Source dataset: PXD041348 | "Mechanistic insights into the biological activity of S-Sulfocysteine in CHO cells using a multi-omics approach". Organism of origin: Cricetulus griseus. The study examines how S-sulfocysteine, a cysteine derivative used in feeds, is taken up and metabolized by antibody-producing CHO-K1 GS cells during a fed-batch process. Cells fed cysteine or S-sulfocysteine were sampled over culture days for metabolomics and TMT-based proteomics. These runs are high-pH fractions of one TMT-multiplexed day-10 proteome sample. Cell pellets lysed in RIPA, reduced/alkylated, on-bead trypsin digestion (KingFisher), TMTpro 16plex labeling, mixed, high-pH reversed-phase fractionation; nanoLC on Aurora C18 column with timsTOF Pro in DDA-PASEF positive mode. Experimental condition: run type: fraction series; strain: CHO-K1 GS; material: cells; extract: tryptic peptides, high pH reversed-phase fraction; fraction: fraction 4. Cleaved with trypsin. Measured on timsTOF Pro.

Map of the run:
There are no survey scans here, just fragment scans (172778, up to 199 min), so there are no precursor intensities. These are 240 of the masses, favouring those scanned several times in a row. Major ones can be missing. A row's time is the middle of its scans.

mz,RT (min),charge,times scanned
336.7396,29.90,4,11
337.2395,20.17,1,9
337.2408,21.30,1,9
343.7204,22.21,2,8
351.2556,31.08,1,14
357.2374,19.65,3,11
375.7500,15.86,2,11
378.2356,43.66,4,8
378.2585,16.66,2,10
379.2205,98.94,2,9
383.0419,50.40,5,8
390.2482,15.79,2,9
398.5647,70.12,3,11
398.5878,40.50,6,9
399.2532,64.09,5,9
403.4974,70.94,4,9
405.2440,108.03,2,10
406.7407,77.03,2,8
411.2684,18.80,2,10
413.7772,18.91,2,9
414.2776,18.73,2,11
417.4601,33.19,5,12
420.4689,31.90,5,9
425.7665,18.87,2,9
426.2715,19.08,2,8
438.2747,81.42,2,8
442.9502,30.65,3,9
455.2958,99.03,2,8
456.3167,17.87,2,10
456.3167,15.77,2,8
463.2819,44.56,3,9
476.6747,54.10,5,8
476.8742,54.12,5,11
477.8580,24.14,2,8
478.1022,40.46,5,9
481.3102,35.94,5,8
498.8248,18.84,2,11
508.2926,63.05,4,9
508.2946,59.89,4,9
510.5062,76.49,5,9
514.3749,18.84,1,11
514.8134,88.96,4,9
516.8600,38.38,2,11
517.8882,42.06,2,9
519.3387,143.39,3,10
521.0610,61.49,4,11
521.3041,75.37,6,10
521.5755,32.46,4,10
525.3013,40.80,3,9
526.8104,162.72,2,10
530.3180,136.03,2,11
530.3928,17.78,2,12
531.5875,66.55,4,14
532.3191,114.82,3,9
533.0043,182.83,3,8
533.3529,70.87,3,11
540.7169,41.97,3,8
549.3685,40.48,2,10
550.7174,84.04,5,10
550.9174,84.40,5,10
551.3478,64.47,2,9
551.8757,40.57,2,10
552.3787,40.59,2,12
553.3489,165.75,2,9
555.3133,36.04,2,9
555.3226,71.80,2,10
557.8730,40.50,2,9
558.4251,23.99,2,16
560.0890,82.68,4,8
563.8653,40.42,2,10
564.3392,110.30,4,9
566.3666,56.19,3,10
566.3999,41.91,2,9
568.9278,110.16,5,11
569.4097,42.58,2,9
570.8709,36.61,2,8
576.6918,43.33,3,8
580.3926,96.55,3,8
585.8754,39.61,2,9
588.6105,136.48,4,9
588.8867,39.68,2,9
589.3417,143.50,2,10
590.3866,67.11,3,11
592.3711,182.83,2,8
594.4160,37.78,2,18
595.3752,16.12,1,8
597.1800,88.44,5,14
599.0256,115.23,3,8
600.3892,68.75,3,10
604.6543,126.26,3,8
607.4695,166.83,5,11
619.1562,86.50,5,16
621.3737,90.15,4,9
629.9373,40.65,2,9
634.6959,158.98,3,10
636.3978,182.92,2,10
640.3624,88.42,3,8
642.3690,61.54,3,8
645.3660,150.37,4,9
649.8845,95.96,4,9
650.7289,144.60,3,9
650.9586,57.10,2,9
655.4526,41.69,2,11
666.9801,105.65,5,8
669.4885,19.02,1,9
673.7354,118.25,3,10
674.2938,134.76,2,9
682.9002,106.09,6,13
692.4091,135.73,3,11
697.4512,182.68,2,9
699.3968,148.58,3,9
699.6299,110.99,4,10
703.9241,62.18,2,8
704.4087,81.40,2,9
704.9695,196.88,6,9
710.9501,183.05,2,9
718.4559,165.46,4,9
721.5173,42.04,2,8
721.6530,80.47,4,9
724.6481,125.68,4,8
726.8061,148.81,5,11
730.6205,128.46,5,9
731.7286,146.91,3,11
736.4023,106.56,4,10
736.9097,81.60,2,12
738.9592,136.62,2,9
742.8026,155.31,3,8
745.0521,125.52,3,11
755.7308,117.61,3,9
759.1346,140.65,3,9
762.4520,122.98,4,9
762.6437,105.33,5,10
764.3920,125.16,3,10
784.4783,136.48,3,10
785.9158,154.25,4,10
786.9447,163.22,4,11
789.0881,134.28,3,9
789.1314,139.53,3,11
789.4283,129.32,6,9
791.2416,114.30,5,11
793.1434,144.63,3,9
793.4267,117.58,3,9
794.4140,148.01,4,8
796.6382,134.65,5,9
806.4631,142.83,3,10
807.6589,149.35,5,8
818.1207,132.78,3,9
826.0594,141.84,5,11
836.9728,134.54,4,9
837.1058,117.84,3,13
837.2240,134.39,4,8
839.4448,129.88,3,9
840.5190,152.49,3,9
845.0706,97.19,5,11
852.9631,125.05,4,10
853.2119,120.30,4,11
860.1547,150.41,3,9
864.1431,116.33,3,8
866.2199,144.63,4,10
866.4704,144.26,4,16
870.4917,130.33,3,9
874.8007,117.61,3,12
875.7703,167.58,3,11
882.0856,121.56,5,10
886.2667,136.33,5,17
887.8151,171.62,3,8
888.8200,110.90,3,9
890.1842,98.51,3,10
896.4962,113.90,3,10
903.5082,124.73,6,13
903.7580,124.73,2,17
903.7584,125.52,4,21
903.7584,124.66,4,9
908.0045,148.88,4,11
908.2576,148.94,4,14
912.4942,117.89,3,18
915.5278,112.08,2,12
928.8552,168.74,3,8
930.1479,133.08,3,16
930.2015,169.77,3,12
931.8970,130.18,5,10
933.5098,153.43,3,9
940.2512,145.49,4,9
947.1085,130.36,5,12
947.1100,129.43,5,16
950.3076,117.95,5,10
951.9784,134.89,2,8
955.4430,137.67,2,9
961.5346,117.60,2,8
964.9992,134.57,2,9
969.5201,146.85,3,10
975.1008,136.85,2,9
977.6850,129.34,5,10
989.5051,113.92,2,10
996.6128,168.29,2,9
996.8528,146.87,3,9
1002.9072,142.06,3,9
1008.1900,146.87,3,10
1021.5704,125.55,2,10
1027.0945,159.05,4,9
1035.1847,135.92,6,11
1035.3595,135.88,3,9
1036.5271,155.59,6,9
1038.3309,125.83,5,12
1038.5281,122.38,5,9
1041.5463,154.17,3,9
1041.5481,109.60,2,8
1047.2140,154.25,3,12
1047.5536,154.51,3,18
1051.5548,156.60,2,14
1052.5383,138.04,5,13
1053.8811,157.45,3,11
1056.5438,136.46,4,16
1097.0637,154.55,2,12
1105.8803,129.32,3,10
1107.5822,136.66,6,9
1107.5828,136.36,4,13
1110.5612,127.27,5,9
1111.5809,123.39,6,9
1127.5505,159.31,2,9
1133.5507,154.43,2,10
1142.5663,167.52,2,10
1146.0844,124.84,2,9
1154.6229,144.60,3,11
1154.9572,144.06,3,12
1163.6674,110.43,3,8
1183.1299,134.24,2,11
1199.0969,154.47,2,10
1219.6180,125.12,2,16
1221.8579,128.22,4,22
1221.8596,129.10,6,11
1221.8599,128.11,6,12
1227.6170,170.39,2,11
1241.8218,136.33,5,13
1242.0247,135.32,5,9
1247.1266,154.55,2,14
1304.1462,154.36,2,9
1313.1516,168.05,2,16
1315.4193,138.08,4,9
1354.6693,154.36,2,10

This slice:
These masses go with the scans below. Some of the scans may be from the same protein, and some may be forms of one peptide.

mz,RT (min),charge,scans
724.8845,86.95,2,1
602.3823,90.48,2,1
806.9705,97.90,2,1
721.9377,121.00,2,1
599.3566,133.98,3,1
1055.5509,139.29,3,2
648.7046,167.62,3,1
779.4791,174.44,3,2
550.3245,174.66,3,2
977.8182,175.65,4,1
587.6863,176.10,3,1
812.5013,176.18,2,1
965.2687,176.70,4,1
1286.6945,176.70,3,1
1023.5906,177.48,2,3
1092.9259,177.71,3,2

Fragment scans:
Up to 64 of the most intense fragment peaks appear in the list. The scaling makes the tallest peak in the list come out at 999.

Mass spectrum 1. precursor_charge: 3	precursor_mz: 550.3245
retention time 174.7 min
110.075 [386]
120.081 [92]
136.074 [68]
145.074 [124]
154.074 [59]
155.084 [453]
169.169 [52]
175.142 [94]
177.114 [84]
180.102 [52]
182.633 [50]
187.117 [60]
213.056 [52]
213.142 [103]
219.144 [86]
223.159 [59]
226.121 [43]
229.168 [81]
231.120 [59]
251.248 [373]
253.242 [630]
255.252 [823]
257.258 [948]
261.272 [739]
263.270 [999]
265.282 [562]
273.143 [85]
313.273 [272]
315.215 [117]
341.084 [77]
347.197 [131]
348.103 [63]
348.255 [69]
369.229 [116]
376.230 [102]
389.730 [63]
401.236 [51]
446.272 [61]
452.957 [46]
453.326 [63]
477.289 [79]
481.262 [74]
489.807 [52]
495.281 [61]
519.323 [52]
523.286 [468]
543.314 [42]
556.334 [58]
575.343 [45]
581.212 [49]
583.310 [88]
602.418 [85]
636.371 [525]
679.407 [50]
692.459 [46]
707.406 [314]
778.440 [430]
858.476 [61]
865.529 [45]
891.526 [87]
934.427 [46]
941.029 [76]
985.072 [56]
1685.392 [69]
Peptide candidates:
#1 [+304.2071]-SMLAALIAAQATAL, 70%
#2 another sequence or form, 30%
Protein: Ribonucleoprotein PTB-binding 1 (I79_005885, G3H6D0), if the peptide is right
Peaks accounted for:
376.23  y12 3+
523.29  b2
636.37  b3
679.41  a4
707.41  b4
778.44  b5
891.53  b6

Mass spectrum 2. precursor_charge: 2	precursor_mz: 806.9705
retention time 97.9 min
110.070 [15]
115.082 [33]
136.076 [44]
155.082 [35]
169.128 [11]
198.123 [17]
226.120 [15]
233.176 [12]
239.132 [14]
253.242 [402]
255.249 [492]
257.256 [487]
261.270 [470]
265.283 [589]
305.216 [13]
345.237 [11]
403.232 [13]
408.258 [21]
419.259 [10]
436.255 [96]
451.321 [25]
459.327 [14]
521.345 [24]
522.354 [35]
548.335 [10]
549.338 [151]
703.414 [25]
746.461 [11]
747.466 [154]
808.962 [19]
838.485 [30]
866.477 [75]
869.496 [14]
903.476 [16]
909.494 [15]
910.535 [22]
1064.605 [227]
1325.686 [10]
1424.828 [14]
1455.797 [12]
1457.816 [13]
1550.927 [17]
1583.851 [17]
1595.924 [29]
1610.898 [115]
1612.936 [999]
Peptide candidates:
#1 [+304.2071]-MIPGYPQAK[+304.2071], 99%
Protein: Anoctamin (Ano10, A0A9J7GW01)
Peaks accounted for:
136.08  immonium Y
305.22  intact tag
408.26  a1
436.26  b1
451.32  y1
521.35  a2
522.35  y2
549.34  b2
703.41  b4
747.47  y4
838.49  a5
866.48  b5
910.54  y5
1064.61  y7
1612.94  prec

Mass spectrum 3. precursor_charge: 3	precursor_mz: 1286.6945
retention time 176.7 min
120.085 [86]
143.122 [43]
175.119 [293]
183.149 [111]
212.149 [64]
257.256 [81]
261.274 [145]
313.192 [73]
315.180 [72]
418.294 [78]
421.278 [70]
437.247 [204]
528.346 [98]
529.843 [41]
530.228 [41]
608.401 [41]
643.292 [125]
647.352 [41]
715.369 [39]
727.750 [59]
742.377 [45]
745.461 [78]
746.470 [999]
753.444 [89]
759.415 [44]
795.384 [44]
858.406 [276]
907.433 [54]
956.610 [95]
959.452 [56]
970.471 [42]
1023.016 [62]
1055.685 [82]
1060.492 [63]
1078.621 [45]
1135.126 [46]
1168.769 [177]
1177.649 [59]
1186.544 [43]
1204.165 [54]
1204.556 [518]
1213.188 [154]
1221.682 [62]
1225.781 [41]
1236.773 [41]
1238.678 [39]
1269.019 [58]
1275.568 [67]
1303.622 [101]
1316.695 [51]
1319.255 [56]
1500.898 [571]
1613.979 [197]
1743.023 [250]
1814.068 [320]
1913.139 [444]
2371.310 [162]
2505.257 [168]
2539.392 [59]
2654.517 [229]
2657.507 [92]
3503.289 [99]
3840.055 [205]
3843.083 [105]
Peptide candidates:
#1 [+304.2071]-IQSIPLVIGQFLEAVDQNTAIVGSTTGSNYYVR, 99%
Protein: 26S proteasome regulatory subunit 6B (Psmc4, A0A9J7GMB7)
Peaks accounted for:
175.12  y1
418.29  b1
437.25  y3
528.35  b2-H2O
746.47  b4
858.41  y7
907.43  y17-NH3 2+
956.61  b6
959.45  y8
1023.02  y19 2+
1055.69  b7
1060.49  y9
1168.77  b8
1186.54  y11-H2O
1204.56  y11
1225.78  b9
1303.62  y12
1500.90  b11
1613.98  b12
1743.02  b13
1814.07  b14
1913.14  b15
2371.31  b19
2505.26  y23
2654.52  b22

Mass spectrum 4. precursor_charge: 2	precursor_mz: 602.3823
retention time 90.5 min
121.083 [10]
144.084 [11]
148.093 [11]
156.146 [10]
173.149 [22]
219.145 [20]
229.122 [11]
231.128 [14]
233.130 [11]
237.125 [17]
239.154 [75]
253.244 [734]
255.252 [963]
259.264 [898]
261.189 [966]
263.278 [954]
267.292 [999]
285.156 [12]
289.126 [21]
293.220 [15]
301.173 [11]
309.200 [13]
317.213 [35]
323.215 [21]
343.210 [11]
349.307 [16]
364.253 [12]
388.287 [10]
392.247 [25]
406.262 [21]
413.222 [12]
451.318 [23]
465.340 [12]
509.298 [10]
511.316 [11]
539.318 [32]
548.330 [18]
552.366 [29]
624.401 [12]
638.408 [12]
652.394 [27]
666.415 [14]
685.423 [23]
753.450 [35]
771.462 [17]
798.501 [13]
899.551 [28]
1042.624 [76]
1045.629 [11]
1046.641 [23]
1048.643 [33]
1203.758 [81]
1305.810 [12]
Peptide candidates:
#1 [+304.2071]-TIFLLHR, 85%
#2 another sequence or form, 15%
Protein: Translin-associated protein X (Tsnax, A0A061IEY9)
Peaks accounted for:
343.21  y5 2+
406.26  b1
666.42  b3
685.42  y5
798.50  y6
1203.76  prec

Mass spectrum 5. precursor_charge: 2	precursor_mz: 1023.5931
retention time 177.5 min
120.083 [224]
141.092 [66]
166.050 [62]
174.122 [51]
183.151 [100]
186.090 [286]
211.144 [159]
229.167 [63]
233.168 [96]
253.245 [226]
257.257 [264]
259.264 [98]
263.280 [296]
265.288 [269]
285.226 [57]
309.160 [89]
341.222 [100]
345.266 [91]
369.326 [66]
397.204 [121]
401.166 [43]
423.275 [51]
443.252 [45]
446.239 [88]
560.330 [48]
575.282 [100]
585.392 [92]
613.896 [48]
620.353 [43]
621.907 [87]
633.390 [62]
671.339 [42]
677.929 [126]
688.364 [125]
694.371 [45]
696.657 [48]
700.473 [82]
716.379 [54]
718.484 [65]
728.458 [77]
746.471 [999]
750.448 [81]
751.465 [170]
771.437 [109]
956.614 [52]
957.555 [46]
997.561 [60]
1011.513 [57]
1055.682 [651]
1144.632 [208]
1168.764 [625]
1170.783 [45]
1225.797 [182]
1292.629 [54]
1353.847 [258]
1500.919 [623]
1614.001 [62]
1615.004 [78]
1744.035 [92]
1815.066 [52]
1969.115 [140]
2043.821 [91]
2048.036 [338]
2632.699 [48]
Relative to scan 3, this peptide measures about 1811.89 Da lighter. The peaks in common include scan 3's b4, b6, b7, b8, b9, b11 and b12.
Peptide candidates:
#1 [+304.2071]-IQSIPLVIGQFLEAVD, 99%
Protein: 26S proteasome regulatory subunit 6B (Psmc4, A0A9J7GMB7)
Peaks accounted for:
120.08  immonium F
183.15  IP-CO internal
186.09  GQ internal
211.14  IP internal
446.24  IGQF internal
633.39  b3
718.48  a4
728.46  b4-H2O
746.47  b4
956.61  b6
1055.68  b7
1168.76  b8
1225.80  b9
1353.85  b10
1500.92  b11
1614.00  b12
1615.00  b12 iso1

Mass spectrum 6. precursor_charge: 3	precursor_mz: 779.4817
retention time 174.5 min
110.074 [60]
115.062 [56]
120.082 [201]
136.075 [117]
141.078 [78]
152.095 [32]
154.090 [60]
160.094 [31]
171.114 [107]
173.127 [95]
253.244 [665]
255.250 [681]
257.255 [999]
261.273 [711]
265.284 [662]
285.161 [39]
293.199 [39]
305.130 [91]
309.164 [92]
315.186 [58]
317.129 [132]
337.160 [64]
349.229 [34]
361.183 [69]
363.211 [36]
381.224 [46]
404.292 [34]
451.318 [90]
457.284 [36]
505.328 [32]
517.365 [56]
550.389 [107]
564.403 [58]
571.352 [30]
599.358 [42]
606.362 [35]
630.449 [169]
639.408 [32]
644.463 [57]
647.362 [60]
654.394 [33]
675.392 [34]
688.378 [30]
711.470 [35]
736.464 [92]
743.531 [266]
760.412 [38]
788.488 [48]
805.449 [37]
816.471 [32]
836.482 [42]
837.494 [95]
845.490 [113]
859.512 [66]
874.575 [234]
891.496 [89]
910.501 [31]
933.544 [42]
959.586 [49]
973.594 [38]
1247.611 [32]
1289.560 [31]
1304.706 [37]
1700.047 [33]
Peptide candidates:
#1 [+304.2071]-VLLIMPTSLINTWVK[+304.2071], 99%
Protein: DNA excision repair protein ERCC-6-like (Ercc6l, G3I0H1)
Peaks accounted for:
451.32  y1
517.37  b2
550.39  y2
630.45  b3
736.46  y3
743.53  b4
874.58  b5
933.54  y5-H2O

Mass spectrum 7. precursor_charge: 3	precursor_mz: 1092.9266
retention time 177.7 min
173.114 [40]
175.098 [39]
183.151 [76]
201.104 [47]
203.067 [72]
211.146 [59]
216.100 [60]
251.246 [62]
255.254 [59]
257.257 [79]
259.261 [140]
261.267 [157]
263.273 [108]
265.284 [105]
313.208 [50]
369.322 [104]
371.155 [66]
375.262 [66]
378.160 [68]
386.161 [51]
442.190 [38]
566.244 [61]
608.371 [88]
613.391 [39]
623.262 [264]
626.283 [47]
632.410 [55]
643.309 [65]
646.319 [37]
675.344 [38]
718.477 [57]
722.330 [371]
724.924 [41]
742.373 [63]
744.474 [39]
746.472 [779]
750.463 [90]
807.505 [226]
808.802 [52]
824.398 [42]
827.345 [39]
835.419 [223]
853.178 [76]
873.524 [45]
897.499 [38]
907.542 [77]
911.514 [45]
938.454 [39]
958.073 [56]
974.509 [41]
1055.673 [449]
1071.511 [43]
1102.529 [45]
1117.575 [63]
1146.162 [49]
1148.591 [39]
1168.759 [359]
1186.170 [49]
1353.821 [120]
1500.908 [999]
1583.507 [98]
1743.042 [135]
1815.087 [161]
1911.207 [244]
Relative to scan 3, this peptide measures about 581.30 Da lighter. Recurring here: that scan's b4, b7, b8, b11 and b13. Shifted by that mass: that scan's y11 to 623.26 (y7 here), y12 to 722.33 (y8 here).
Peptide candidates:
#1 [+304.2071]-IQSIPLVIGQFLEAVDQNTAIVGSTTGSN, 90%
Protein: 26S proteasome regulatory subunit 6B (Psmc4, A0A9J7GMB7)
Peaks accounted for:
203.07  y2-NH3
378.16  y4
566.24  y6
608.37  PLVIGQ internal
623.26  y7
718.48  a4
722.33  y8
746.47  b4
835.42  y9
1055.67  b7
1168.76  b8
1353.82  b10
1500.91  b11
1743.04  b13

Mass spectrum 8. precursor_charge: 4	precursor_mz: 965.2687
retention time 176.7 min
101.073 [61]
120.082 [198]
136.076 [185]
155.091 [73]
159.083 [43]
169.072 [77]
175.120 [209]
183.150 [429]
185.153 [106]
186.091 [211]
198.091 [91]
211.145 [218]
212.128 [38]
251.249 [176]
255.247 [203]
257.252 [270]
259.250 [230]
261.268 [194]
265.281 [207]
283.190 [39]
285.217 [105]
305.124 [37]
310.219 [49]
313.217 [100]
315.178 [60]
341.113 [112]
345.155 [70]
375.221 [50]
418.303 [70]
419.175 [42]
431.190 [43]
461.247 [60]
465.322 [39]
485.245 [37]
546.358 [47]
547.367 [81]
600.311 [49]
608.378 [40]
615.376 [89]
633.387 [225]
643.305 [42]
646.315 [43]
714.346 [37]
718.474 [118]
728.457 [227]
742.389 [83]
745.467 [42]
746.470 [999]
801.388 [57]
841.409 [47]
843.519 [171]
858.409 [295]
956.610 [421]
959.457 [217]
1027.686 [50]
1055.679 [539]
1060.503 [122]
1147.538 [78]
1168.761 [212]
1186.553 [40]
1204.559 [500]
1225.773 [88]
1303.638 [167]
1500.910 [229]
The same neutral mass as scan 3, at another charge and at about the same time. The peaks in common include scan 3's b9, b11, y1, y7, y8, y9, y11 and y12.
Peptide candidates:
#1 [+304.2071]-IQSIPLVIGQFLEAVDQNTAIVGSTTGSNYYVR, 99%
Protein: 26S proteasome regulatory subunit 6B (Psmc4, A0A9J7GMB7)
Peaks accounted for:
120.08  immonium F
136.08  immonium Y
175.12  y1
183.15  IP-CO internal
211.15  IP internal
418.30  b1
546.36  b2
600.31  y4
608.38  PLVIGQ internal
615.38  b3-H2O
633.39  b3
643.31  y12-H2O 2+
718.47  a4
728.46  b4-H2O
746.47  b4
801.39  y6
843.52  b5
858.41  y7
956.61  b6
959.46  y8
1027.69  a7
1055.68  b7
1060.50  y9
1147.54  y10
1168.76  b8
1186.55  y11-H2O
1204.56  y11
1225.77  b9
1303.64  y12
1500.91  b11

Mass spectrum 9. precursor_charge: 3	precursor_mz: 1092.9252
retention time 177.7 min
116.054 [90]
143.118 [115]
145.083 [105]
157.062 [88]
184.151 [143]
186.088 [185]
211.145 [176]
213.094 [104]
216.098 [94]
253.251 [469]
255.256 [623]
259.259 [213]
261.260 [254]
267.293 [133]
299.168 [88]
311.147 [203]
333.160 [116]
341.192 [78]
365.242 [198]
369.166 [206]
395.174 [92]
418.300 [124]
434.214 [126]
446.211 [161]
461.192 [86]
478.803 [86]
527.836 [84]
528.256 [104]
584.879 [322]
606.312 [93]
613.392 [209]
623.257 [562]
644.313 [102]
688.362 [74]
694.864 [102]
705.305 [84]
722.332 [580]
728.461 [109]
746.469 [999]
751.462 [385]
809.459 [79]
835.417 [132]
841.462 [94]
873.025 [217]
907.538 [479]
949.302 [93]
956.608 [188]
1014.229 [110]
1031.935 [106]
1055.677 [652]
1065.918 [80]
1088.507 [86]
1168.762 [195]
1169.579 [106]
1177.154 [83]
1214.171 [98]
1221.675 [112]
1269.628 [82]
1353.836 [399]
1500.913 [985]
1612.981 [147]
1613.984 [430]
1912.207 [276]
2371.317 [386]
The same precursor as scan 7 and at about the same time. Recurring here: that scan's b4, b7, b8, b10, b11, y7, y8 and y9.
Peptide candidates:
#1 [+304.2071]-IQSIPLVIGQFLEAVDQNTAIVGSTTGSN, 90%
Protein: 26S proteasome regulatory subunit 6B (Psmc4, A0A9J7GMB7)
Peaks accounted for:
186.09  GQ internal
211.15  IP internal
216.10  QS internal
418.30  b1
461.19  y5-H2O
623.26  y7
705.31  y8-NH3
722.33  y8
728.46  b4-H2O
746.47  b4
835.42  y9
956.61  b6
1055.68  b7
1168.76  b8
1353.84  b10
1500.91  b11
1613.98  b12
2371.32  b19

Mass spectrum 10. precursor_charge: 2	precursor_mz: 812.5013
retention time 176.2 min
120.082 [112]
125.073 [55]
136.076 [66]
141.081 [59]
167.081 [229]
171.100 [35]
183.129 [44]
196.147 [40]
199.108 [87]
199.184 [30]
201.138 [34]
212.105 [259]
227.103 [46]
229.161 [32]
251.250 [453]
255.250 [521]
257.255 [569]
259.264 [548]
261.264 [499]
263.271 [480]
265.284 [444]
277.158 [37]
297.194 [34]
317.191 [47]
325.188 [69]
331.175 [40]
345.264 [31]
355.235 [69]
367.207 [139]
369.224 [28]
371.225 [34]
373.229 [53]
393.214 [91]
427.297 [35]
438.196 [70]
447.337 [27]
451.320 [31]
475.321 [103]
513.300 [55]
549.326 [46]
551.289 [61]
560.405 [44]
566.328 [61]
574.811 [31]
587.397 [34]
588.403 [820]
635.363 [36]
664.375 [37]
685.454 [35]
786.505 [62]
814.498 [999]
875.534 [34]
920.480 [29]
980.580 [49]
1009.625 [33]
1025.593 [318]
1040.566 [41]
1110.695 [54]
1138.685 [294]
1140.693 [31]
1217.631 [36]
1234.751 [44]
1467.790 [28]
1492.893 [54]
Peptide candidates:
#1 [+304.2071]-GLLPEPNILQLL, 98%
Protein: Ribonucleoprotein PTB-binding 1 (I79_005885, G3H6D0)
Peaks accounted for:
325.19  PNI internal
355.24  y3-H2O
438.20  PEPN internal
475.32  b2
560.41  a3
566.33  PNILQ internal
588.40  b3
685.45  b4
786.51  a5
814.50  b5
1025.59  b7
1138.69  b8
1234.75  b9-NH3
1492.89  b11

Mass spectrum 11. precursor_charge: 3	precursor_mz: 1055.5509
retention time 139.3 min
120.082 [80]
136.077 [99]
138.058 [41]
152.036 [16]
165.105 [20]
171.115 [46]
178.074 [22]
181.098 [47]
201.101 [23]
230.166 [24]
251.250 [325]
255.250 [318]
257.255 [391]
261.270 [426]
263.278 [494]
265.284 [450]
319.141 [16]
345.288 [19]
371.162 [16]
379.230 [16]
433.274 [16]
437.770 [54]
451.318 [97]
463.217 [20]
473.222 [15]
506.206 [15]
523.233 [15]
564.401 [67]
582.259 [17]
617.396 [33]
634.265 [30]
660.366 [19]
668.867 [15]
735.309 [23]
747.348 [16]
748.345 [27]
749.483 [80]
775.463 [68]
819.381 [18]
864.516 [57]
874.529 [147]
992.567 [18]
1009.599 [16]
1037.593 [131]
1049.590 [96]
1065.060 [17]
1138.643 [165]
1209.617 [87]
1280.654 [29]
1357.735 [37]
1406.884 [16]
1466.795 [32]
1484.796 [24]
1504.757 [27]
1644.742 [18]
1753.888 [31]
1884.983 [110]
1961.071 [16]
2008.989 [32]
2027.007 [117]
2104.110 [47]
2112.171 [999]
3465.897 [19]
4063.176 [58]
Peptide candidates:
#1 [+304.2071]-QALSAVYTPTFC[+57.0215]QLAC[+57.0215]GQDGQLK[+304.2071], 99%
Protein: Ribonucleoprotein PTB-binding 1 (I79_005885, G3H6D0)
Peaks accounted for:
120.08  immonium F
136.08  immonium Y
433.27  b1
451.32  y1
463.22  YTPT internal
506.21  PTFC[+57.0215] internal
564.40  y2
617.40  b3
634.27  PTFC[+57.0215]Q internal
747.35  PTFC[+57.0215]QL internal
749.48  y4
775.46  b5
864.52  y5
874.53  b6
992.57  y6
1009.60  a7
1037.59  b7
1049.59  y7
1138.64  b8
1209.62  y8
1280.65  y9
1466.80  b11-NH3
1504.76  y11-NH3
1753.89  b13-H2O
1884.98  b14
2008.99  y15-H2O
2027.01  y15

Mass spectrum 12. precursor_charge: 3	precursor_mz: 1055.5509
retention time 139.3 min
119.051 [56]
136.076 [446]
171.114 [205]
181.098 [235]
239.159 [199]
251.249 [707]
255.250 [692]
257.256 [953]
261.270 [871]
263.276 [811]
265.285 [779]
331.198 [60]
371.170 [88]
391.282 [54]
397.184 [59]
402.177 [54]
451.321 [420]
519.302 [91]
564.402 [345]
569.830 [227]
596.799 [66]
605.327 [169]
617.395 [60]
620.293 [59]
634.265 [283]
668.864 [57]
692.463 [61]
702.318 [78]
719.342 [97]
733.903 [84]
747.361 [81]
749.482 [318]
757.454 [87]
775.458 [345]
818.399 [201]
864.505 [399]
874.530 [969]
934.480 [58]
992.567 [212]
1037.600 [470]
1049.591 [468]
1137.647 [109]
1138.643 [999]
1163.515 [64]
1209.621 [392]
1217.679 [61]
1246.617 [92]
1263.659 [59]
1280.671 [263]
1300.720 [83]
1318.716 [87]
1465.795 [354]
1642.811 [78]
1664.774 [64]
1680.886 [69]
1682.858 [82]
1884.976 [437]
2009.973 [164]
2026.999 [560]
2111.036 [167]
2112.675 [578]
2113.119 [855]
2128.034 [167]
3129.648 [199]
Same precursor as scan 11 and at about the same time. The peaks in common include that scan's y2, y4, y5, y6, y7, y8, y9 and y15.
Peptide candidates:
#1 [+304.2071]-QALSAVYTPTFC[+57.0215]QLAC[+57.0215]GQDGQLK[+304.2071], 99%
Protein: Ribonucleoprotein PTB-binding 1 (I79_005885, G3H6D0)
Peaks accounted for:
136.08  immonium Y
171.11  AV internal
402.18  C[+57.0215]QL internal
451.32  y1
564.40  y2
596.80  y8-NH3 2+
617.40  b3
634.27  PTFC[+57.0215]Q internal
692.46  y3
749.48  y4
757.45  b5-H2O
775.46  b5
864.51  y5
874.53  b6
992.57  y6
1037.60  b7
1049.59  y7
1138.64  b8
1209.62  y8
1217.68  b9-H2O
1280.67  y9
1318.72  b10-H2O
1465.80  b11-H2O
1884.98  b14
2009.97  y15-NH3
2027.00  y15
2111.04  y16-NH3
2128.03  y16

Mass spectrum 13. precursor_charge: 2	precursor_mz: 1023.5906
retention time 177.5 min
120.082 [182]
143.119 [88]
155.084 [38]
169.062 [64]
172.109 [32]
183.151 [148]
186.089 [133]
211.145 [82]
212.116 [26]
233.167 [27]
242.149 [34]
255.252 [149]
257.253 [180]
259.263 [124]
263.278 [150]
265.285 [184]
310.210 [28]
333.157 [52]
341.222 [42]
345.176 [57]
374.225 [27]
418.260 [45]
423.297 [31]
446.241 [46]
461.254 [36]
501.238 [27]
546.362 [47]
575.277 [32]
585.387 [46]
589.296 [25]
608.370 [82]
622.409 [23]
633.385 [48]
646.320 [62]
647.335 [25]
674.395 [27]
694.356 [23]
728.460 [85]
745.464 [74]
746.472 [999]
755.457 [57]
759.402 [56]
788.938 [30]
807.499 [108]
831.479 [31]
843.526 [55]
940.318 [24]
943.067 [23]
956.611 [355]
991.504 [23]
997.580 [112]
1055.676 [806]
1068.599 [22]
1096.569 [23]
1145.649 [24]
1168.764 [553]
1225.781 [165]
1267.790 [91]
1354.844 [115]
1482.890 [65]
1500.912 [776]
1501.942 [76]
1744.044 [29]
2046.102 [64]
Same precursor as scan 5 and at about the same time. Shared peaks include that scan's b3, b4, b6, b7, b8, b9 and b11.
Peptide candidates:
#1 [+304.2071]-IQSIPLVIGQFLEAVD, 99%
Protein: 26S proteasome regulatory subunit 6B (Psmc4, A0A9J7GMB7)
Peaks accounted for:
120.08  immonium F
183.15  IP-CO internal
186.09  GQ internal
211.15  IP internal
310.21  PLV internal
333.16  GQF internal
423.30  IPLV internal
446.24  IGQF internal
546.36  b2
633.39  b3
728.46  b4-H2O
746.47  b4
843.53  b5
956.61  b6
991.50  y9
1055.68  b7
1168.76  b8
1225.78  b9
1482.89  b11-H2O
1500.91  b11

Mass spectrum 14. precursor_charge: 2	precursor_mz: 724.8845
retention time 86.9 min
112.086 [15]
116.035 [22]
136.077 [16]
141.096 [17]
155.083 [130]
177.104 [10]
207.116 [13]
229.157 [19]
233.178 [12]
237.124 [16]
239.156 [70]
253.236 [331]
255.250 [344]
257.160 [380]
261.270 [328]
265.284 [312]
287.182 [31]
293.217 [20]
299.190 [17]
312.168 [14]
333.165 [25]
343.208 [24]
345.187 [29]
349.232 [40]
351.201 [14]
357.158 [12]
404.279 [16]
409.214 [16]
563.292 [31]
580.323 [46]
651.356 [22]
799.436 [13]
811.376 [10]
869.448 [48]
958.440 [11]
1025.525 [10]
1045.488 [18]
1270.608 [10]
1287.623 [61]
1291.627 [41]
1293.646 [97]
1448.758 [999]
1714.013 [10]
Peptide candidates:
#1 [+304.2071]-VSFC[+57.0215]APGPPGR, 90%
Protein: Ribonucleoprotein PTB-binding 1 (I79_005885, G3H6D0)
Peaks accounted for:
112.09  immonium R-NH3
312.17  y3-NH3
404.28  b1
409.21  y4-NH3
563.29  y6-NH3
580.32  y6
651.36  y7
811.38  y8
869.45  b5
958.44  y9
1045.49  y10
1448.76  prec

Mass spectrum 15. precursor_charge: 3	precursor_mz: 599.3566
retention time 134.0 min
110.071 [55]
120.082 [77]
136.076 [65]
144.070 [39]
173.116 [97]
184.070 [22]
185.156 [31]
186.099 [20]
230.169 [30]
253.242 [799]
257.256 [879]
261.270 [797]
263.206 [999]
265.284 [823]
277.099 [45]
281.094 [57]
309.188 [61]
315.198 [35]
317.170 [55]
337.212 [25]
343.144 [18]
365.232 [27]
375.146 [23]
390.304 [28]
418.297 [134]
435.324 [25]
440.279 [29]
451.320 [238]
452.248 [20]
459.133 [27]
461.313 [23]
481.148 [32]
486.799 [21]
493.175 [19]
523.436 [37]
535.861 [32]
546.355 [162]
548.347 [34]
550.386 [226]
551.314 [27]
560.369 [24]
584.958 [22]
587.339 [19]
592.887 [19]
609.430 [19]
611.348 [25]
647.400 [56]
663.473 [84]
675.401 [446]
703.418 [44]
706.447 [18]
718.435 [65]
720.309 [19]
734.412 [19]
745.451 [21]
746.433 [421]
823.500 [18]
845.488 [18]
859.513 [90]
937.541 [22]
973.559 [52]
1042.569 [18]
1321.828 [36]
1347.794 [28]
Peptide candidates:
#1 [+304.2071]-IQEALNC[+57.0215]LVK[+304.2071], 99%
Protein: DNA excision repair protein ERCC-6-like (Ercc6l, G3I0H1)
Peaks accounted for:
390.30  a1
418.30  b1
451.32  y1
546.36  b2
550.39  y2
647.40  a3
663.47  y3
675.40  b3
718.44  a4
746.43  b4
823.50  y4
859.51  b5
937.54  y5
973.56  b6

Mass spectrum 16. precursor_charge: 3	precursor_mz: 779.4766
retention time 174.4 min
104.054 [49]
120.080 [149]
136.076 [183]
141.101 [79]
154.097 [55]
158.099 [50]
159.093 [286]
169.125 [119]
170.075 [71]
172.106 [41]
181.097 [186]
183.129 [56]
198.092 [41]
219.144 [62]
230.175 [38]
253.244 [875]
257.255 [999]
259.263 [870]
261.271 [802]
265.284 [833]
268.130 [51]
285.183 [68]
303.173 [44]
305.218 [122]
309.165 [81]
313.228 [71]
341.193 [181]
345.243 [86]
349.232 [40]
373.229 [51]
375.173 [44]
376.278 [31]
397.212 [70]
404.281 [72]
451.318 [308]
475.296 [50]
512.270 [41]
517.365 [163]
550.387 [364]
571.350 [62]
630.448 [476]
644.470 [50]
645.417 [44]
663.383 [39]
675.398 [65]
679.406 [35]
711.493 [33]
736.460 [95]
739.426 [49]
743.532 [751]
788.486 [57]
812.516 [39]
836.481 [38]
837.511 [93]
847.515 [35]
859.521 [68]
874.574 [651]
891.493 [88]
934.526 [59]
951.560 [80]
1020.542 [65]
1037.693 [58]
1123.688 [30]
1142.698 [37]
Same precursor as scan 6 and at about the same time. The peaks in common include scan 6's b2, b3, b4, b5, y1, y2 and y3.
Peptide candidates:
#1 [+304.2071]-VLLIMPTSLINTWVK[+304.2071], 99%
Protein: DNA excision repair protein ERCC-6-like (Ercc6l, G3I0H1)
Peaks accounted for:
104.05  immonium M
159.09  immonium W
404.28  b1
451.32  y1
517.37  b2
550.39  y2
630.45  b3
736.46  y3
743.53  b4
837.51  y4
874.57  b5
934.53  y5-NH3
951.56  y5

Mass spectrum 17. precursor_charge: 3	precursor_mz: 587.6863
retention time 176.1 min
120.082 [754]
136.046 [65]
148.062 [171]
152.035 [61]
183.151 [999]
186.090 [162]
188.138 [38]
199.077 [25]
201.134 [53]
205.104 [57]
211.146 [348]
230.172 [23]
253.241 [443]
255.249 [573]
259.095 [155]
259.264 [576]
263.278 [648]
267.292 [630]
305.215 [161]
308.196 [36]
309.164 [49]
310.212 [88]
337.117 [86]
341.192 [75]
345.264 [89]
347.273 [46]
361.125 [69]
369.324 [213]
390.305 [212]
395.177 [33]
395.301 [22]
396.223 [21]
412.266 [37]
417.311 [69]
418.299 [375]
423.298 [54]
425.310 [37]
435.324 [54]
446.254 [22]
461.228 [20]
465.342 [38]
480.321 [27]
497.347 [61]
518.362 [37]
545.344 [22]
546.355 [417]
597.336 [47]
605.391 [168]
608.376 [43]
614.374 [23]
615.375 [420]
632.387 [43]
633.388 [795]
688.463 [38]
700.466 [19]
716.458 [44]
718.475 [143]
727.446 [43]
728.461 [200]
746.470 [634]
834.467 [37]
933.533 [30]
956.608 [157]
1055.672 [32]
Compared with scan 13, the neutral mass is about 285.13 Da lighter. Shared peaks include scan 13's b2, b3, b4, b6 and b7.
Peptide candidates:
#1 [+304.2071]-IQSIPLVIGQFLE, 99%
Protein: 26S proteasome regulatory subunit 6B (Psmc4, A0A9J7GMB7)
Peaks accounted for:
120.08  immonium F
148.06  y1
305.22  intact tag
310.21  PLV internal
390.31  a1
418.30  b1
423.30  IPLV internal
518.36  a2
546.36  b2
605.39  a3
608.38  PLVIGQ internal
615.38  b3-H2O
633.39  b3
718.48  a4
728.46  b4-H2O
746.47  b4
956.61  b6
1055.67  b7

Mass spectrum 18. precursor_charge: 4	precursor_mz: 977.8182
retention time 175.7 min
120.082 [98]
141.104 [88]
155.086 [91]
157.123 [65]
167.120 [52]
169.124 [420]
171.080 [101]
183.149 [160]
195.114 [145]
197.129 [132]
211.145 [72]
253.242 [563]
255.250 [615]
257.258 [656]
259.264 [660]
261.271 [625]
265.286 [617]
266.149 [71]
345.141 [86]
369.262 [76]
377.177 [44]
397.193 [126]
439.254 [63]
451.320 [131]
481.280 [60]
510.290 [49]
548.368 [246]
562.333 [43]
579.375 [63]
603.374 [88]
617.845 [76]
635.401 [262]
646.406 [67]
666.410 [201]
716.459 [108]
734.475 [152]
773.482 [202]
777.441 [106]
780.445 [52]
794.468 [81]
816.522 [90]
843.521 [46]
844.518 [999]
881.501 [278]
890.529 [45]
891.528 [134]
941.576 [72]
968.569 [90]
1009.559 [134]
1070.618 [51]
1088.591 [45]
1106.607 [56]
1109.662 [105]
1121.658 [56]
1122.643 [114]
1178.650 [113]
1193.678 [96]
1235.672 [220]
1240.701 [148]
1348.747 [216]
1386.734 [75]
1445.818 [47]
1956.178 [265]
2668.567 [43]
Peptide candidates:
#1 [+304.2071]-QGLLGAPPAMPLLSGPALSTALLQLALQSQSQK[+304.2071], 90%
Protein: Ribonucleoprotein PTB-binding 1 (I79_005885, G3H6D0)
Peaks accounted for:
266.15  APP internal
397.19  PPAM internal
451.32  y1
579.38  y2
603.37  b3
666.41  y3
716.46  b4
773.48  b5
777.44  y4-NH3
794.47  y4
816.52  a6
844.52  b6
881.50  y5
941.58  b7
1009.56  y6
1109.66  b9
1122.64  y7
1193.68  y8
1240.70  b10
2668.57  y23

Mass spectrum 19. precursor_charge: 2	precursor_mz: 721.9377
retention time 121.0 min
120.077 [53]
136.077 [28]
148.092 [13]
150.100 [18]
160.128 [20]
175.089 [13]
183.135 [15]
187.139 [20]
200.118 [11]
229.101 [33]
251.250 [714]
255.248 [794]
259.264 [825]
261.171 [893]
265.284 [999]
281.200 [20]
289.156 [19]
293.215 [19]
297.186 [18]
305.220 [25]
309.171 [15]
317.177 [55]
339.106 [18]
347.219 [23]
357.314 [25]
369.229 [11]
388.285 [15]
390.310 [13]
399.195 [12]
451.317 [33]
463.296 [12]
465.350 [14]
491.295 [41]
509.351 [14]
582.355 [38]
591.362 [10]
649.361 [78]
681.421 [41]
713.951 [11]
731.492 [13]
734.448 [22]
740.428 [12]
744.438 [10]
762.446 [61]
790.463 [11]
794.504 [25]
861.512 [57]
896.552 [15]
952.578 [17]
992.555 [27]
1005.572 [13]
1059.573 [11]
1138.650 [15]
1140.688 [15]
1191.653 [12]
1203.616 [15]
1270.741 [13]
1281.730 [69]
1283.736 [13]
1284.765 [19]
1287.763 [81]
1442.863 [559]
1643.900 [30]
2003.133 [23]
Peptide candidates:
#1 [+304.2071]-WGTLVMK[+304.2071], 90%
Protein: Anoctamin (Ano10, A0A9J7GW01)
Peaks accounted for:
451.32  y1
463.30  a1
491.30  b1
582.36  y2
649.36  b3
681.42  y3
734.45  a4
744.44  b4-H2O
762.45  b4
794.50  y4
861.51  b5
952.58  y6
992.56  b6
1442.86  prec

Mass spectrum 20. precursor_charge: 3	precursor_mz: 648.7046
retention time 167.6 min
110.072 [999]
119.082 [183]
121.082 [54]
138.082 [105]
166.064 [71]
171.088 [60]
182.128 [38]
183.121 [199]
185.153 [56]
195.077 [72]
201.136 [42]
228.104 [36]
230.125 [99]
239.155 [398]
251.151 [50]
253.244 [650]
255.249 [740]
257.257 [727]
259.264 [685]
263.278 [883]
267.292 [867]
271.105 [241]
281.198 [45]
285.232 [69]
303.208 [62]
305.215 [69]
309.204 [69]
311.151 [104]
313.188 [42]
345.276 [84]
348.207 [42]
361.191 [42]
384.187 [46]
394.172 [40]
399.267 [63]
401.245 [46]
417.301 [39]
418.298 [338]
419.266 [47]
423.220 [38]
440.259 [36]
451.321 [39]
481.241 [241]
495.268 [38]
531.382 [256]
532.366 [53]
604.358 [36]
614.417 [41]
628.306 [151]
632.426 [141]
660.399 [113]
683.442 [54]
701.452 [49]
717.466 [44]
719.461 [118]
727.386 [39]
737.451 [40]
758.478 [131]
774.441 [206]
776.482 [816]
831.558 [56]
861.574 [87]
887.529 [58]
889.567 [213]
Peptide candidates:
#1 [+304.2071]-LLTSGIVTQVFPLHD, 99%
Protein: Anoctamin (Ano10, A0A9J7GW01)
Peaks accounted for:
110.07  immonium H
271.11  y2
305.22  intact tag
384.19  y3
418.30  b1
481.24  y4
495.27  FPLH internal
531.38  b2
614.42  b3-H2O
628.31  y5
632.43  b3
701.45  b4-H2O
719.46  b4
758.48  b5-H2O
776.48  b5
861.57  a6
889.57  b6

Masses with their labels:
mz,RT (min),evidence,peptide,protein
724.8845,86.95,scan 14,[+304.2071]-VSFC[+57.0215]APGPPGR,Ribonucleoprotein PTB-binding 1 (G3H6D0)
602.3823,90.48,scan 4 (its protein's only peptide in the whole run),[+304.2071]-TIFLLHR,Tsnax (rests on one peptide)
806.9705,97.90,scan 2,[+304.2071]-MIPGYPQAK[+304.2071],Ano10
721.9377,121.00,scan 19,[+304.2071]-WGTLVMK[+304.2071],Ano10
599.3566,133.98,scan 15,[+304.2071]-IQEALNC[+57.0215]LVK[+304.2071],Ercc6l
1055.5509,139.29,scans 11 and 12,[+304.2071]-QALSAVYTPTFC[+57.0215]QLAC[+57.0215]GQDGQLK[+304.2071],Ribonucleoprotein PTB-binding 1 (G3H6D0)
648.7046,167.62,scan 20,[+304.2071]-LLTSGIVTQVFPLHD,Ano10
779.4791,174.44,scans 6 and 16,[+304.2071]-VLLIMPTSLINTWVK[+304.2071],Ercc6l
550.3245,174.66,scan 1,[+304.2071]-SMLAALIAAQATAL (uncertain),"Ribonucleoprotein PTB-binding 1 (G3H6D0), if the peptide is right"
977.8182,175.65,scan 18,[+304.2071]-QGLLGAPPAMPLLSGPALSTALLQLALQSQSQK[+304.2071],Ribonucleoprotein PTB-binding 1 (G3H6D0)
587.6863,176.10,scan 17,[+304.2071]-IQSIPLVIGQFLE,Psmc4
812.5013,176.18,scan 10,[+304.2071]-GLLPEPNILQLL,Ribonucleoprotein PTB-binding 1 (G3H6D0)
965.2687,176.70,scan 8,[+304.2071]-IQSIPLVIGQFLEAVDQNTAIVGSTTGSNYYVR,Psmc4
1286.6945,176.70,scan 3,[+304.2071]-IQSIPLVIGQFLEAVDQNTAIVGSTTGSNYYVR,Psmc4
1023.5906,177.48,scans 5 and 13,[+304.2071]-IQSIPLVIGQFLEAVD,Psmc4
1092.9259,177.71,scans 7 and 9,[+304.2071]-IQSIPLVIGQFLEAVDQNTAIVGSTTGSN,Psmc4

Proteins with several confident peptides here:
- Scans 2, 19 and 20: 3 peptides of Anoctamin (Ano10, A0A9J7GW01). These scans cover residues 154-162, 173-187 and 284-290 of its 777 residues.
- Scans 3, 5, 7, 8, 9, 13 and 17: 4 peptides of 26S proteasome regulatory subunit 6B (Psmc4, A0A9J7GMB7). These scans cover residues 106-138 of its 442 residues.
- Scans 6, 15 and 16: 2 peptides of DNA excision repair protein ERCC-6-like (Ercc6l, G3I0H1). These scans cover residues 152-166 and 1215-1224 of its 1249 residues.
- Scans 10, 11, 12, 14 and 18: 4 peptides of Ribonucleoprotein PTB-binding 1 (I79_005885, G3H6D0). These scans cover residues 240-262, 294-304, 323-334 and 359-391 of its 765 residues. Scan 1 may belong here too.